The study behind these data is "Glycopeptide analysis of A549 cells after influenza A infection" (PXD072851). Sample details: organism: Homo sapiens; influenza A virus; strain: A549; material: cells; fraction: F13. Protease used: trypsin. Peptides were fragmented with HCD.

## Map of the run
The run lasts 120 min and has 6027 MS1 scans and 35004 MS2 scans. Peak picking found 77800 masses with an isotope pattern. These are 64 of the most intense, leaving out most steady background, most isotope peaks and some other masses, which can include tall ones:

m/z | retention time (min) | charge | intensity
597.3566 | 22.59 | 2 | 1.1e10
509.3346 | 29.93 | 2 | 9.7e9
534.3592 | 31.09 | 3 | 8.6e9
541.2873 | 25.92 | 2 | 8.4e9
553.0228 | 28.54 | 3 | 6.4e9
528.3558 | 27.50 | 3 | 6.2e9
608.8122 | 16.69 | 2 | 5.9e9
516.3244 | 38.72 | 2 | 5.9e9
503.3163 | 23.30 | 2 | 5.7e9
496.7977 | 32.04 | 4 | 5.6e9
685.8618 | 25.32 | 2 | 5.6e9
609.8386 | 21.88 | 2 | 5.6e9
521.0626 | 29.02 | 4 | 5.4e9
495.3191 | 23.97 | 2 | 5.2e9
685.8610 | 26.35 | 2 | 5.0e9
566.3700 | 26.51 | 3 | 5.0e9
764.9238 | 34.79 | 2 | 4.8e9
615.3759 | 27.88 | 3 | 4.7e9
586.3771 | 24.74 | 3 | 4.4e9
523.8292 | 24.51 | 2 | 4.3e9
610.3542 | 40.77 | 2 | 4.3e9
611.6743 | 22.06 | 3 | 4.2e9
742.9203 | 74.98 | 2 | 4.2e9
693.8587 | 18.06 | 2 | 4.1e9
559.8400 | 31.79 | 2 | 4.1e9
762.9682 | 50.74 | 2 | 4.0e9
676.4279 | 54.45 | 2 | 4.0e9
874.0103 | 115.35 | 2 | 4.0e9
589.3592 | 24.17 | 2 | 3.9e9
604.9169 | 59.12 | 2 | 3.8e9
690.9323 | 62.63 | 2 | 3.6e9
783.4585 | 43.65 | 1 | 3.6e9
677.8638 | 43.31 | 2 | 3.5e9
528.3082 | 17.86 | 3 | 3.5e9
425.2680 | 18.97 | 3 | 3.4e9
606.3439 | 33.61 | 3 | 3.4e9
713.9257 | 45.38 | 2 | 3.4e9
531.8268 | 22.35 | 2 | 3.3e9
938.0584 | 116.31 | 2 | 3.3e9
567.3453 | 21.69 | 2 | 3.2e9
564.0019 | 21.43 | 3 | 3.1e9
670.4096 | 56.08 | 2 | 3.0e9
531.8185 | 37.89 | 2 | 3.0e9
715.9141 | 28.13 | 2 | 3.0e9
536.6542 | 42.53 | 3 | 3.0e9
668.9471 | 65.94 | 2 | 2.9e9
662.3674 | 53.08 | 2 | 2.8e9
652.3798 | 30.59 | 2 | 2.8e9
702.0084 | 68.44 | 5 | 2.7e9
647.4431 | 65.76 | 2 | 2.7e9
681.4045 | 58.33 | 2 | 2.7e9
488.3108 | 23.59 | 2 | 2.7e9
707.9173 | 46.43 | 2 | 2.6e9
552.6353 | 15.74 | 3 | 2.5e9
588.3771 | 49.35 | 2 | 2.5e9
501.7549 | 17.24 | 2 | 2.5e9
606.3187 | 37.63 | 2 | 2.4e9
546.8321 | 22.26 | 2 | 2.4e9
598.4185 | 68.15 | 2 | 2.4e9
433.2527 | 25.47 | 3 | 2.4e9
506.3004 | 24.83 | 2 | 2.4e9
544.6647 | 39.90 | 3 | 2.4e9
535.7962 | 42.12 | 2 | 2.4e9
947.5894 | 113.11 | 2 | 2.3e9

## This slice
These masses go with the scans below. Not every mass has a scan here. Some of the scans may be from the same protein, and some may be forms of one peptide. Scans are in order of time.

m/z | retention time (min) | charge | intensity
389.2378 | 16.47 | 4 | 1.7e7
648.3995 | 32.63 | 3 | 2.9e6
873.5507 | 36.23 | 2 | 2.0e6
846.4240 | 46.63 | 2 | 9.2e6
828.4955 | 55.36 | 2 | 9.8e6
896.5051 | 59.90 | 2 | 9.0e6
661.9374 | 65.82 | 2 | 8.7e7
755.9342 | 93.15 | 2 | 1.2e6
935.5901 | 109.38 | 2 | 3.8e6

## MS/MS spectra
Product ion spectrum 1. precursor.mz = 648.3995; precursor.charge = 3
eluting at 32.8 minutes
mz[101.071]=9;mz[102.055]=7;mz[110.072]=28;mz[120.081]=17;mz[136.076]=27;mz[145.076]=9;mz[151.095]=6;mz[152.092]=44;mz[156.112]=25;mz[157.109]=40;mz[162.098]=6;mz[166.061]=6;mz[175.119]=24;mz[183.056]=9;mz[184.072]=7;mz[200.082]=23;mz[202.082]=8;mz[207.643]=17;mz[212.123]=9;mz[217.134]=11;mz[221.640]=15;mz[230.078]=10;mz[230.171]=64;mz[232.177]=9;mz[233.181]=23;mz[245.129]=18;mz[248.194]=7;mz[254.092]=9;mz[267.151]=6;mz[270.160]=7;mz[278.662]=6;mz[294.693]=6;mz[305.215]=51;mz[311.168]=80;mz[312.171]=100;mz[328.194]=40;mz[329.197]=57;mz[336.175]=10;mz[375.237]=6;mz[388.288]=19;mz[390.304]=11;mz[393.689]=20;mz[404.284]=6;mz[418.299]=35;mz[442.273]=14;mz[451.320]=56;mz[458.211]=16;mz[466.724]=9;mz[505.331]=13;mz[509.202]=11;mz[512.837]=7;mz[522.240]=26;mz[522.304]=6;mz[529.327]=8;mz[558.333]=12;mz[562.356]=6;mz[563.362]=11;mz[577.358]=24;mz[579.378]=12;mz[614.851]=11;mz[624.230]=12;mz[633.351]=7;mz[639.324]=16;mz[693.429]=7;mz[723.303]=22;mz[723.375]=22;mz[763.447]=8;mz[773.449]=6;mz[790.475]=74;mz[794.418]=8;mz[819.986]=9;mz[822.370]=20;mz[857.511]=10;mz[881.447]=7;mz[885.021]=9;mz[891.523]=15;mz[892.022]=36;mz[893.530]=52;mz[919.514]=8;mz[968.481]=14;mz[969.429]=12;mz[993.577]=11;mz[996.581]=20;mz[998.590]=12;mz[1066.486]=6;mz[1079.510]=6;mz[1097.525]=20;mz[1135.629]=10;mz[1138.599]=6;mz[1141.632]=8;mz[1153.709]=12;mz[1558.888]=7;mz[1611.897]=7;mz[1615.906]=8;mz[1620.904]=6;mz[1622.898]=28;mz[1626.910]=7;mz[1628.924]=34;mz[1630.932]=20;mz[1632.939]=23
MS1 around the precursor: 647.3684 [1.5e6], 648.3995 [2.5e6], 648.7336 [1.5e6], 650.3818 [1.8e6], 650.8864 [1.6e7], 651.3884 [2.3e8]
Proposed peptide: [TMTpro]-LSSK[TMTpro]EPNQK[TMTpro]
Match probability: 99%
Protein: Wings apart-like protein homolog (WAPL, Q7Z5K2)
What each peak is: 451.320 [y1], 579.378 [y2], 790.475 [y4], 919.514 [y5], 763.447 [y8(2+)], 418.299 [b1], 505.331 [b2], 512.837 [b4(2+)], 1153.709 [b5], 577.358 [b5(2+)], 562.356 [y2-NH3], 773.449 [y4-NH3], 390.304 [a1], 101.071 [Imm-Q], 102.055 [Imm-E], 305.215 [tag ion]

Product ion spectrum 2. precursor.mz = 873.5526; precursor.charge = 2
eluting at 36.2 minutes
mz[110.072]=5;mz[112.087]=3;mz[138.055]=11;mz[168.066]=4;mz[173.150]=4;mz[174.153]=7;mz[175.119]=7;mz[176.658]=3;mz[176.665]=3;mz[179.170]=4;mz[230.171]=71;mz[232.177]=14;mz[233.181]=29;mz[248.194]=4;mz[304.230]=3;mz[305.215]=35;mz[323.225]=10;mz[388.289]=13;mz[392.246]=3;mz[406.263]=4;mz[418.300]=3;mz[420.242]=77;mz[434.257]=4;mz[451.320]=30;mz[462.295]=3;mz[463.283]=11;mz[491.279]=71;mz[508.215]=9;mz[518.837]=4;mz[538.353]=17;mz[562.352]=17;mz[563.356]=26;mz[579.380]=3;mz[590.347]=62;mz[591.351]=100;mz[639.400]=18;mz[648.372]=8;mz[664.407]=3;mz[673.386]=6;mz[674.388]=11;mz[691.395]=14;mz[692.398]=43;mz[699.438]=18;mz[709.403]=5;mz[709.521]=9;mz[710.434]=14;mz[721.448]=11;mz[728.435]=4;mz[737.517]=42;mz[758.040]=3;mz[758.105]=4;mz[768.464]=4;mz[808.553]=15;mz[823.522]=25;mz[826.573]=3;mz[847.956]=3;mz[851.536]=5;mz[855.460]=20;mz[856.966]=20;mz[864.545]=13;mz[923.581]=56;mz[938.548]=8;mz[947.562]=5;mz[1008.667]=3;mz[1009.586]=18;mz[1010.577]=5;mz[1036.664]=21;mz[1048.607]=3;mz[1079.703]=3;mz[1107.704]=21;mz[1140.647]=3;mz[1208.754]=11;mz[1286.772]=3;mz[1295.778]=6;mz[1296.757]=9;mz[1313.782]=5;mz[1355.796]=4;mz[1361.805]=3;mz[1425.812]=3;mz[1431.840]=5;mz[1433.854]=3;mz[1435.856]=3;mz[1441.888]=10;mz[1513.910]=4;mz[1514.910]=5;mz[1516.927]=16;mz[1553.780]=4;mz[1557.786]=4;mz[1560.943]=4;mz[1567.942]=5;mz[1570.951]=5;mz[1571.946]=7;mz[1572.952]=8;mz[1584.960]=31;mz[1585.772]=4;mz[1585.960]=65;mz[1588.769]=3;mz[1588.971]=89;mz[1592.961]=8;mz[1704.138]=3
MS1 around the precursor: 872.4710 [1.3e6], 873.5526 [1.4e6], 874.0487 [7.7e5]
Proposed peptide: [TMTpro]-K[TMTpro]ADIATSK[TMTpro]
Match probability: 99%
Protein: Wings apart-like protein homolog (WAPL, Q7Z5K2)
What each peak is: 451.320 [y1], 538.353 [y2], 639.400 [y3], 710.434 [y4], 823.522 [y5], 938.548 [y6], 1009.586 [y7], 737.517 [b1], 808.553 [b2], 923.581 [b3], 1036.664 [b4], 518.837 [b4(2+)], 1107.704 [b5], 1208.754 [b6], 1295.778 [b7], 709.521 [a1], 1008.667 [a4], 1079.703 [a5], 864.545 [prec-H2O(2+)], 305.215 [tag ion]

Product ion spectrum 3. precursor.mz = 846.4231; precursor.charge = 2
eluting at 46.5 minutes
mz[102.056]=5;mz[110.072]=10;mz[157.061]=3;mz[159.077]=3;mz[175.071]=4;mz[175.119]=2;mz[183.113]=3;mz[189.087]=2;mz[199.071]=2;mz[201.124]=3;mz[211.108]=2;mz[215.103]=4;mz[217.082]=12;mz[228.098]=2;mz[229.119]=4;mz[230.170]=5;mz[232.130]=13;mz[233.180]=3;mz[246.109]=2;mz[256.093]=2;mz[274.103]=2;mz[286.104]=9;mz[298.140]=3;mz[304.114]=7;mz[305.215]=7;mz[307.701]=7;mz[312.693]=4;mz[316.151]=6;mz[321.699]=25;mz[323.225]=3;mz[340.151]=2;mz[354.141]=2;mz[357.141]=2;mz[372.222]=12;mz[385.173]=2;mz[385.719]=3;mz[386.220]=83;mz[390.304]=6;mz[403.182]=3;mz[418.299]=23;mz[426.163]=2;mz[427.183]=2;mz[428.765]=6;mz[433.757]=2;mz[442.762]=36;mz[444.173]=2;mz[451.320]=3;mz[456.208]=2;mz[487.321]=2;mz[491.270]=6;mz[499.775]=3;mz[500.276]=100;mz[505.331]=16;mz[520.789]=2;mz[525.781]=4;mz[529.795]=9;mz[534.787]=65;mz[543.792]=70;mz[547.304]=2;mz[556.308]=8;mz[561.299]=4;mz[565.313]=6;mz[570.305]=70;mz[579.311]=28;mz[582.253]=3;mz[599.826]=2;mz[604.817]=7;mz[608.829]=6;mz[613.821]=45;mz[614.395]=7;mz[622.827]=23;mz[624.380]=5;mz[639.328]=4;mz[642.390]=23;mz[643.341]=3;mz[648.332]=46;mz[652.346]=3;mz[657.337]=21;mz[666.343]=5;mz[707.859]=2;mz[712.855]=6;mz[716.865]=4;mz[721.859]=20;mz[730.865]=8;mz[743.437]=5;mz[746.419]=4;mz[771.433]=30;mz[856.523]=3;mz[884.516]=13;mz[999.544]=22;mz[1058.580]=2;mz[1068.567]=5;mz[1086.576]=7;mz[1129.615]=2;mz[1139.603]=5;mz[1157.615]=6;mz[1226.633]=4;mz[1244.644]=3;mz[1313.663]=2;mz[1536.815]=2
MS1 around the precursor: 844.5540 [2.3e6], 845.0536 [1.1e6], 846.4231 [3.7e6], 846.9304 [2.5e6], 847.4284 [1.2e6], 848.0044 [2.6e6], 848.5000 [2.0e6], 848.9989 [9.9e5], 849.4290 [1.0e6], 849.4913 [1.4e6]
Proposed peptide: [TMTpro]-ISHELDSASSEVN
Match probability: 99%
Protein: Osteopontin (SPP1, P10451)
What each peak is: 232.130 [y2], 418.299 [b1], 505.331 [b2], 642.390 [b3], 771.433 [b4], 884.516 [b5], 999.544 [b6], 500.276 [b6(2+)], 1086.576 [b7], 543.792 [b7(2+)], 1157.615 [b8], 579.311 [b8(2+)], 1244.644 [b9], 622.827 [b9(2+)], 666.343 [b10(2+)], 730.865 [b11(2+)], 215.103 [y2-NH3], 487.321 [b2-H2O], 624.380 [b3-H2O], 491.270 [b6-H2O(2+)], 1068.567 [b7-H2O], 534.787 [b7-H2O(2+)], 1139.603 [b8-H2O], 570.305 [b8-H2O(2+)], 1226.633 [b9-H2O], 613.821 [b9-H2O(2+)], 1313.663 [b10-H2O], 657.337 [b10-H2O(2+)], 721.859 [b11-H2O(2+)], 390.304 [a1], 614.395 [a3], 743.437 [a4], 856.523 [a5], 1058.580 [a7], 1129.615 [a8], 157.061 [SS-H2O internal], 159.077 [SA internal], 175.071 [SS internal], 189.087 [SE-CO internal], 199.071 [SE-H2O internal], 201.124 [LD-CO internal], 217.082 [SE internal], 228.098 [SAS-H2O internal], 229.119 [LD internal], 246.109 [SAS internal], 256.093 [DSA-H2O internal], 274.103 [DSA internal], 286.104 [SSE-H2O internal], 298.140 [LDS-H2O internal], 304.114 [SSE internal], 316.151 [LDS internal], 354.141 [SHE internal], 403.182 [SSEV internal], 102.056 [Imm-E], 110.072 [Imm-H], 305.215 [tag ion]

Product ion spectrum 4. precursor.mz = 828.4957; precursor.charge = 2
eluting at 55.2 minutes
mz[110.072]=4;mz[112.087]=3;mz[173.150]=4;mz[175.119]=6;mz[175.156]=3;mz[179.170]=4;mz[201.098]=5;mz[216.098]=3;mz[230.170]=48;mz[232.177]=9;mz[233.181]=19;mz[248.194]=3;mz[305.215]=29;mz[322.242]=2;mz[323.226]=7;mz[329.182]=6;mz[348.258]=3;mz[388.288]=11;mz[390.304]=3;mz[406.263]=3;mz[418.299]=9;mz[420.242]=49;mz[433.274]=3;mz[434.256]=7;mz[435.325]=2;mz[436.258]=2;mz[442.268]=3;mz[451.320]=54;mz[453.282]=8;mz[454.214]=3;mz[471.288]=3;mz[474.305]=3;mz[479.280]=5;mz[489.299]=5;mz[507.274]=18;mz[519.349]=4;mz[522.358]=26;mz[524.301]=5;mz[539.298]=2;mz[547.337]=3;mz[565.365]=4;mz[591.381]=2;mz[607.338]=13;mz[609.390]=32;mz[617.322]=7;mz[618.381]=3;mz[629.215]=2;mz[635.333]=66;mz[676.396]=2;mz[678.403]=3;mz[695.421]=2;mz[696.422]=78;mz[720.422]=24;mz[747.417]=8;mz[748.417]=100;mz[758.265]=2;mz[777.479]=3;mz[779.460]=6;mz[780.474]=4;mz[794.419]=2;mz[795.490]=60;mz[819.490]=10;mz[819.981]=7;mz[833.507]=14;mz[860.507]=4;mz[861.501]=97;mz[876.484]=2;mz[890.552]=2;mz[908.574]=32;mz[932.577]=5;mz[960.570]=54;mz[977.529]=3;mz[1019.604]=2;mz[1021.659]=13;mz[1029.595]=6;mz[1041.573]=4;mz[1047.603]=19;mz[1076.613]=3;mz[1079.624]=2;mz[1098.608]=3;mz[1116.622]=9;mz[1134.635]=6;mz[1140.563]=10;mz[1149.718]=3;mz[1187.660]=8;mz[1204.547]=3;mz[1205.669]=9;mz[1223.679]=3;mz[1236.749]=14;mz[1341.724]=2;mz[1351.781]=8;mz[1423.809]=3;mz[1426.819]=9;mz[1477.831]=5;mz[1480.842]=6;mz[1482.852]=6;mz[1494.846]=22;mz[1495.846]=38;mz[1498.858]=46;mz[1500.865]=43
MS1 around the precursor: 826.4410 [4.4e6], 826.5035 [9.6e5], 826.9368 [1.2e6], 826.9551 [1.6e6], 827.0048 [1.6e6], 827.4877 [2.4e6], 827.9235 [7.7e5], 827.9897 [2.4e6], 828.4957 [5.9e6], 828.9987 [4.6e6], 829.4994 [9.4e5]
Proposed peptide: [TMTpro]-DSQLIVSSAK[TMTpro]
Match probability: 99%
Protein: Wings apart-like protein homolog (WAPL, Q7Z5K2)
What each peak is: 451.320 [y1], 522.358 [y2], 609.390 [y3], 696.422 [y4], 795.490 [y5], 908.574 [y6], 1021.659 [y7], 1149.718 [y8], 1236.749 [y9], 420.242 [b1], 507.274 [b2], 635.333 [b3], 748.417 [b4], 861.501 [b5], 960.570 [b6], 1047.603 [b7], 1134.635 [b8], 1205.669 [b9], 591.381 [y3-H2O], 777.479 [y5-H2O], 617.322 [b3-H2O], 1029.595 [b7-H2O], 1116.622 [b8-H2O], 1187.660 [b9-H2O], 479.280 [a2], 607.338 [a3], 720.422 [a4], 833.507 [a5], 932.577 [a6], 1019.604 [a7], 819.490 [prec-H2O(2+)], 819.981 [prec-NH3(2+)], 216.098 [SQ internal], 329.182 [SQL internal], 442.268 [SQLI internal], 305.215 [tag ion]

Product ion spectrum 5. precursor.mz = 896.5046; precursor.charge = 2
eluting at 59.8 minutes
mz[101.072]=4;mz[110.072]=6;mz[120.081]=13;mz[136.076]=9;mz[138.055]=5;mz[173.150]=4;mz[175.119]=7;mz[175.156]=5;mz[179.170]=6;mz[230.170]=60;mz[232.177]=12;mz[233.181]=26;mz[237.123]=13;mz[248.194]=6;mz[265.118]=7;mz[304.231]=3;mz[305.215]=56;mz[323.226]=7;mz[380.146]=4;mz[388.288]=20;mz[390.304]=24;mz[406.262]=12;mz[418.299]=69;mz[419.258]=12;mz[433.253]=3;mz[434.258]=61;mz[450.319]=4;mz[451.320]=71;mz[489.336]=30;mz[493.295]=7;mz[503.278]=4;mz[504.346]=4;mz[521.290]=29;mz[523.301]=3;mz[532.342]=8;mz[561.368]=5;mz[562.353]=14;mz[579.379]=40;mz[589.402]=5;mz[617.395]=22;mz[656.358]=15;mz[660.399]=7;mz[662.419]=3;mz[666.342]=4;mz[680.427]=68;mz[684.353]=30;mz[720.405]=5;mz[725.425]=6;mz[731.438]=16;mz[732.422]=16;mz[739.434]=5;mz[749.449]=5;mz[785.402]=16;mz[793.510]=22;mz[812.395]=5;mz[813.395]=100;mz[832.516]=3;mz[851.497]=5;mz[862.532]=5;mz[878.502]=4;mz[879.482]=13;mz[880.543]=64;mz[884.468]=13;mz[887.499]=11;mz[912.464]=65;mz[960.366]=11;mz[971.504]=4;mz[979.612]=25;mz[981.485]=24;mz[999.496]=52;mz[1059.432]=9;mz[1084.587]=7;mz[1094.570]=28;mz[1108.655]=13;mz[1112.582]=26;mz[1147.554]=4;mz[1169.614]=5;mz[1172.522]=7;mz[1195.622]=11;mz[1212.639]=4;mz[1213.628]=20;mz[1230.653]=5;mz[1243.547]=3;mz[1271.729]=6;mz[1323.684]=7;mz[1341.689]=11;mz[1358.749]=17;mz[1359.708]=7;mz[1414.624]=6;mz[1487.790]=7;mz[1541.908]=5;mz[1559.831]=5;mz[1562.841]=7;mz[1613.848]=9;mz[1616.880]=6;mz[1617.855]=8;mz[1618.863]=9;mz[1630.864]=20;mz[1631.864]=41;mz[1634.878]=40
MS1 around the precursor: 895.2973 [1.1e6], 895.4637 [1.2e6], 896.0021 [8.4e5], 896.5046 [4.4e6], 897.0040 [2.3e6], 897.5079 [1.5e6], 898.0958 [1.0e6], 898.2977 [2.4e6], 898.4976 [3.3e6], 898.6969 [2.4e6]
Proposed peptide: [TMTpro]-ESYEVSLTQK[TMTpro]
Match probability: 99%
Protein: OCIA domain-containing protein 1 (OCIAD1, Q9NX40)
What each peak is: 451.320 [y1], 579.379 [y2], 680.427 [y3], 793.510 [y4], 880.543 [y5], 979.612 [y6], 1108.655 [y7], 1271.729 [y8], 1358.749 [y9], 434.258 [b1], 521.290 [b2], 684.353 [b3], 813.395 [b4], 912.464 [b5], 999.496 [b6], 1112.582 [b7], 1213.628 [b8], 1341.689 [b9], 561.368 [y2-H2O], 562.353 [y2-NH3], 662.419 [y3-H2O], 862.532 [y5-H2O], 503.278 [b2-H2O], 666.342 [b3-H2O], 981.485 [b6-H2O], 1094.570 [b7-H2O], 1195.622 [b8-H2O], 1323.684 [b9-H2O], 406.262 [a1], 493.295 [a2], 656.358 [a3], 785.402 [a4], 884.468 [a5], 971.504 [a6], 1084.587 [a7], 887.499 [prec-H2O(2+)], 380.146 [SYE internal], 101.072 [Imm-Q], 136.076 [Imm-Y], 305.215 [tag ion]

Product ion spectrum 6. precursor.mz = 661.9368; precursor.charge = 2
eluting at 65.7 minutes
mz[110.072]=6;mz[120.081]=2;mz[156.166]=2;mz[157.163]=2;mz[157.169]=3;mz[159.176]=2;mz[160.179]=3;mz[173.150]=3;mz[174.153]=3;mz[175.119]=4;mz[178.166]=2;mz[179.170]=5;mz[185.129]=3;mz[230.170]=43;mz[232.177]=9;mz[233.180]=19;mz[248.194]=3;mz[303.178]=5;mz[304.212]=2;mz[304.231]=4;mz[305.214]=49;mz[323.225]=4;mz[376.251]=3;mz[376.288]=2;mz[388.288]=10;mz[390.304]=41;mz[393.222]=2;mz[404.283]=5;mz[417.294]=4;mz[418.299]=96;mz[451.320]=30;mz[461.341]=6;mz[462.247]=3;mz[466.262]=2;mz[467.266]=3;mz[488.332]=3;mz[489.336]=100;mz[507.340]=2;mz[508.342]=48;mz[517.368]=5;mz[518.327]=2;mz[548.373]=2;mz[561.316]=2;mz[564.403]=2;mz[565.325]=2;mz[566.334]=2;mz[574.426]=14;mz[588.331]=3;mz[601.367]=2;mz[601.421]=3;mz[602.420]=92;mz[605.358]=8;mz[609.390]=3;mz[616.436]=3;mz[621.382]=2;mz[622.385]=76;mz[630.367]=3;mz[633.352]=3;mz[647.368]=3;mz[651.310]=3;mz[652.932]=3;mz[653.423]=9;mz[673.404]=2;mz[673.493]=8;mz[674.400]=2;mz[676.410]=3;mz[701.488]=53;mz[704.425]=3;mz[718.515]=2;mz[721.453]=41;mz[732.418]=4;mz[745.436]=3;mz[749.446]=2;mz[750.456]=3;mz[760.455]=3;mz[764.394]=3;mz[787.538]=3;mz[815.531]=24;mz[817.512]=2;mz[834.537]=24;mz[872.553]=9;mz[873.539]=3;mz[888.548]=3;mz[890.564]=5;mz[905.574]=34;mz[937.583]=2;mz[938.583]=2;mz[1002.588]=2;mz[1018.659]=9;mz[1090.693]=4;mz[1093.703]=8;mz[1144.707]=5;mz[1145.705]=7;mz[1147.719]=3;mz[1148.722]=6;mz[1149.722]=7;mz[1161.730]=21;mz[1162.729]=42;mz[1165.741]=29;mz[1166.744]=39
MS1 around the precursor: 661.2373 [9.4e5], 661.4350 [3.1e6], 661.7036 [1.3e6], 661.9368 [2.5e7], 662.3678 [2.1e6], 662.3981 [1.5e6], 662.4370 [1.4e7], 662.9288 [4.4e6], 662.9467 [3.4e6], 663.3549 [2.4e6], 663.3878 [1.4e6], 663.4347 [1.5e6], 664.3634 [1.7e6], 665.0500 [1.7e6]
Proposed peptide: [TMTpro]-LALVNGK[TMTpro]
Match probability: 99%
Protein: Enhancer of mRNA-decapping protein 4 (EDC4, Q6P2E9)
What each peak is: 451.320 [y1], 508.342 [y2], 622.385 [y3], 721.453 [y4], 834.537 [y5], 905.574 [y6], 418.299 [b1], 489.336 [b2], 602.420 [b3], 701.488 [b4], 815.531 [b5], 872.553 [b6], 605.358 [y3-NH3], 704.425 [y4-NH3], 817.512 [y5-NH3], 888.548 [y6-NH3], 390.304 [a1], 461.341 [a2], 574.426 [a3], 673.493 [a4], 787.538 [a5], 652.932 [prec-H2O(2+)], 653.423 [prec-NH3(2+)], 185.129 [AL internal], 305.214 [tag ion]

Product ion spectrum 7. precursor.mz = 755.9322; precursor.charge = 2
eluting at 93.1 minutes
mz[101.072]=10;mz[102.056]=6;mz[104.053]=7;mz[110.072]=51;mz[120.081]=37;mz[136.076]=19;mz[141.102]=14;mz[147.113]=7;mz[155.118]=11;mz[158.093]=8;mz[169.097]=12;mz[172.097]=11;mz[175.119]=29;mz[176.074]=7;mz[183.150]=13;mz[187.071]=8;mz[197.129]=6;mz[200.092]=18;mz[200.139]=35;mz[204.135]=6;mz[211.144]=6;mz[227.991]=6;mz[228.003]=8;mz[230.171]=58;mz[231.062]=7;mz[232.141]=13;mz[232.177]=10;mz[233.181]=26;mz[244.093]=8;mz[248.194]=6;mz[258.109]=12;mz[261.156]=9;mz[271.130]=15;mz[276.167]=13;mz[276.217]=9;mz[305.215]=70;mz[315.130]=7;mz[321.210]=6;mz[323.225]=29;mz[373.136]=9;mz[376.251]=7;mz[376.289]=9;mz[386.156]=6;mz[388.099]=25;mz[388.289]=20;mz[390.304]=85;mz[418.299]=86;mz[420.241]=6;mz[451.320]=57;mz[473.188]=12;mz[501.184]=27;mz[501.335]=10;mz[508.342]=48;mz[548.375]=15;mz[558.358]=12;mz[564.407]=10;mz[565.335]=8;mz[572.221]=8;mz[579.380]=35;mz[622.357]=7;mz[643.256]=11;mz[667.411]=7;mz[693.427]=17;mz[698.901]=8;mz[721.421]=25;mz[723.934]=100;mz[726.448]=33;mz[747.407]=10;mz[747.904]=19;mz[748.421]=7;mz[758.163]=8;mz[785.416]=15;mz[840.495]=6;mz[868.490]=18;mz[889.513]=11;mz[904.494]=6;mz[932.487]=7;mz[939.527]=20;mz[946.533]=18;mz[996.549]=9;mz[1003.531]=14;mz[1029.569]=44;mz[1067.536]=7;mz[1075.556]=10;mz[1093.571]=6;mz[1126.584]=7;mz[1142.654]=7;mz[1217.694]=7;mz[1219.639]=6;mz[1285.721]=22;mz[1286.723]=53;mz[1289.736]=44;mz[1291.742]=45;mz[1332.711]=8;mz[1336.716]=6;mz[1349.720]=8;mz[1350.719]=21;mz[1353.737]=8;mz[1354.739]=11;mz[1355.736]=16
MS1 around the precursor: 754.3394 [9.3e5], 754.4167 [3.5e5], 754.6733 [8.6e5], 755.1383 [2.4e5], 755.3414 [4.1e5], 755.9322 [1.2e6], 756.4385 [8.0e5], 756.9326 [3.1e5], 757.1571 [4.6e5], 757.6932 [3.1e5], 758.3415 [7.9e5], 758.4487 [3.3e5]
Proposed peptide: [TMTpro]-IM[Oxidation]GYFAGK[TMTpro]
Match probability: 99%
Protein: OCIA domain-containing protein 1 (OCIAD1, Q9NX40)
What each peak is: 451.320 [y1], 508.342 [y2], 579.380 [y3], 726.448 [y4], 889.513 [y5], 946.533 [y6], 1093.571 [y7], 418.299 [b1], 565.335 [b2], 622.357 [b3], 785.416 [b4], 932.487 [b5], 1003.531 [b6], 1029.569 [y7-CH4SO], 501.335 [b2-CH4SO], 558.358 [b3-CH4SO], 721.421 [b4-CH4SO], 868.490 [b5-CH4SO], 939.527 [b6-CH4SO], 996.549 [b7-CH4SO], 390.304 [a1], 904.494 [a5], 723.934 [prec-CH4SO(2+)], 104.053 [Imm-M], 120.081 [Imm-F], 136.076 [Imm-Y], 305.215 [tag ion]

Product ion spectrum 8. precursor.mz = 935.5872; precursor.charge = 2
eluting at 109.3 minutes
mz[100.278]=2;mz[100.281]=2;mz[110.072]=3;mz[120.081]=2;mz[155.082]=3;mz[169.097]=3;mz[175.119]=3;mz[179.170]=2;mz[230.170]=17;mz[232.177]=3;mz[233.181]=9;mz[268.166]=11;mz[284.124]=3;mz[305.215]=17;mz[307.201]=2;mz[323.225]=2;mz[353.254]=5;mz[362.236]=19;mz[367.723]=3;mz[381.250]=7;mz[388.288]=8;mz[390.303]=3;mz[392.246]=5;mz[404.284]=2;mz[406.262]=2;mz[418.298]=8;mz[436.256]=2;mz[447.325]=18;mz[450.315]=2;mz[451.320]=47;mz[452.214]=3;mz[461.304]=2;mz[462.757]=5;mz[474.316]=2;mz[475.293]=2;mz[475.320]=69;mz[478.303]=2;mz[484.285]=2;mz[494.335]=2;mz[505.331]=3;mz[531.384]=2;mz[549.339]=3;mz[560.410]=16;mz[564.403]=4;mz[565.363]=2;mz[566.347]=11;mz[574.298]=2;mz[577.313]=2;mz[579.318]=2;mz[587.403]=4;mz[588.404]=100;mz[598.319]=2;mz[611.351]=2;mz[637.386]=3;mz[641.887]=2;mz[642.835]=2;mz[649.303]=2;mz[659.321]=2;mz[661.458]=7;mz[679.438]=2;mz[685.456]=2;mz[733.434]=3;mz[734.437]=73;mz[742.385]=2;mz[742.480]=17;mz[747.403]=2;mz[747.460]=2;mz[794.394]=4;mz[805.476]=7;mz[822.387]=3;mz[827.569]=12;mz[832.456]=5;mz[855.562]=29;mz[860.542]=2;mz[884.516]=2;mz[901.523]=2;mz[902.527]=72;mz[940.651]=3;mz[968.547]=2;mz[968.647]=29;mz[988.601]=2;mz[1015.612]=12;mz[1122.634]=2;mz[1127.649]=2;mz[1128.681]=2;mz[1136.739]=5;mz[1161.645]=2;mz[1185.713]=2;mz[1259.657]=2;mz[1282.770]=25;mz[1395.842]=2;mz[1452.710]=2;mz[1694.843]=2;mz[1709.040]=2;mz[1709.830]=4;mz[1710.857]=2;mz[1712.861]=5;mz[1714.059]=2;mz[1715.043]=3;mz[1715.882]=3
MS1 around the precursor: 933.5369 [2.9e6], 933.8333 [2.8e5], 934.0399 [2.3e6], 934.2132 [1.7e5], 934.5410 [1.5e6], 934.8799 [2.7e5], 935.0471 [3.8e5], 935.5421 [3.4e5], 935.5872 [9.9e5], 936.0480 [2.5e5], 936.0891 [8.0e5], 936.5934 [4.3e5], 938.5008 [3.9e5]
Proposed peptide: [TMTpro]-GLLPGLLPAPADK[TMTpro]
Match probability: 99%
Protein: Enhancer of mRNA-decapping protein 4 (EDC4, Q6P2E9)
What each peak is: 451.320 [y1], 566.347 [y2], 637.386 [y3], 734.437 [y4], 805.476 [y5], 902.527 [y6], 1015.612 [y7], 1185.713 [y9], 1282.770 [y10], 641.887 [y10(2+)], 1395.842 [y11], 362.236 [b1], 475.320 [b2], 588.404 [b3], 685.456 [b4], 742.480 [b5], 855.562 [b6], 968.647 [b7], 1136.739 [b9], 884.516 [y6-H2O], 447.325 [a2], 560.410 [a3], 827.569 [a6], 940.651 [a7], 155.082 [PG internal], 169.097 [PA internal], 268.166 [LPG internal], 284.124 [PAD internal], 381.250 [LLPG internal], 452.214 [PAPAD internal], 478.303 [PGLLP internal], 549.339 [PGLLPA internal], 305.215 [tag ion]

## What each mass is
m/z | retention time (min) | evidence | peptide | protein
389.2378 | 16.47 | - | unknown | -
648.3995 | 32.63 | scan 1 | [TMTpro]-LSSK[TMTpro]EPNQK[TMTpro] | WAPL
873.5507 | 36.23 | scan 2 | [TMTpro]-K[TMTpro]ADIATSK[TMTpro] | WAPL
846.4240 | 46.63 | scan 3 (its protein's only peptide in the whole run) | [TMTpro]-ISHELDSASSEVN | SPP1 (rests on one peptide)
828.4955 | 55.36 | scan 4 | [TMTpro]-DSQLIVSSAK[TMTpro] | WAPL
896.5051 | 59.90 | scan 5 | [TMTpro]-ESYEVSLTQK[TMTpro] | OCIAD1
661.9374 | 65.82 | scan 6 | [TMTpro]-LALVNGK[TMTpro] | EDC4
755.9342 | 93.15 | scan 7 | [TMTpro]-IM[Oxidation]GYFAGK[TMTpro] | OCIAD1
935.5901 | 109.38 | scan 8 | [TMTpro]-GLLPGLLPAPADK[TMTpro] | EDC4

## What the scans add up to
- Scans 1, 2 and 4: 3 peptides of Wings apart-like protein homolog (WAPL, Q7Z5K2). These scans cover residues 401-408, 583-591 and 877-886 of its 1190 residues.
- Scans 5 and 7: 2 peptides of OCIA domain-containing protein 1 (OCIAD1, Q9NX40). These scans cover residues 84-91 and 208-217 of its 245 residues.
- Scans 6 and 8: 2 peptides of Enhancer of mRNA-decapping protein 4 (EDC4, Q6P2E9). These scans cover residues 206-212 and 679-691 of its 1401 residues.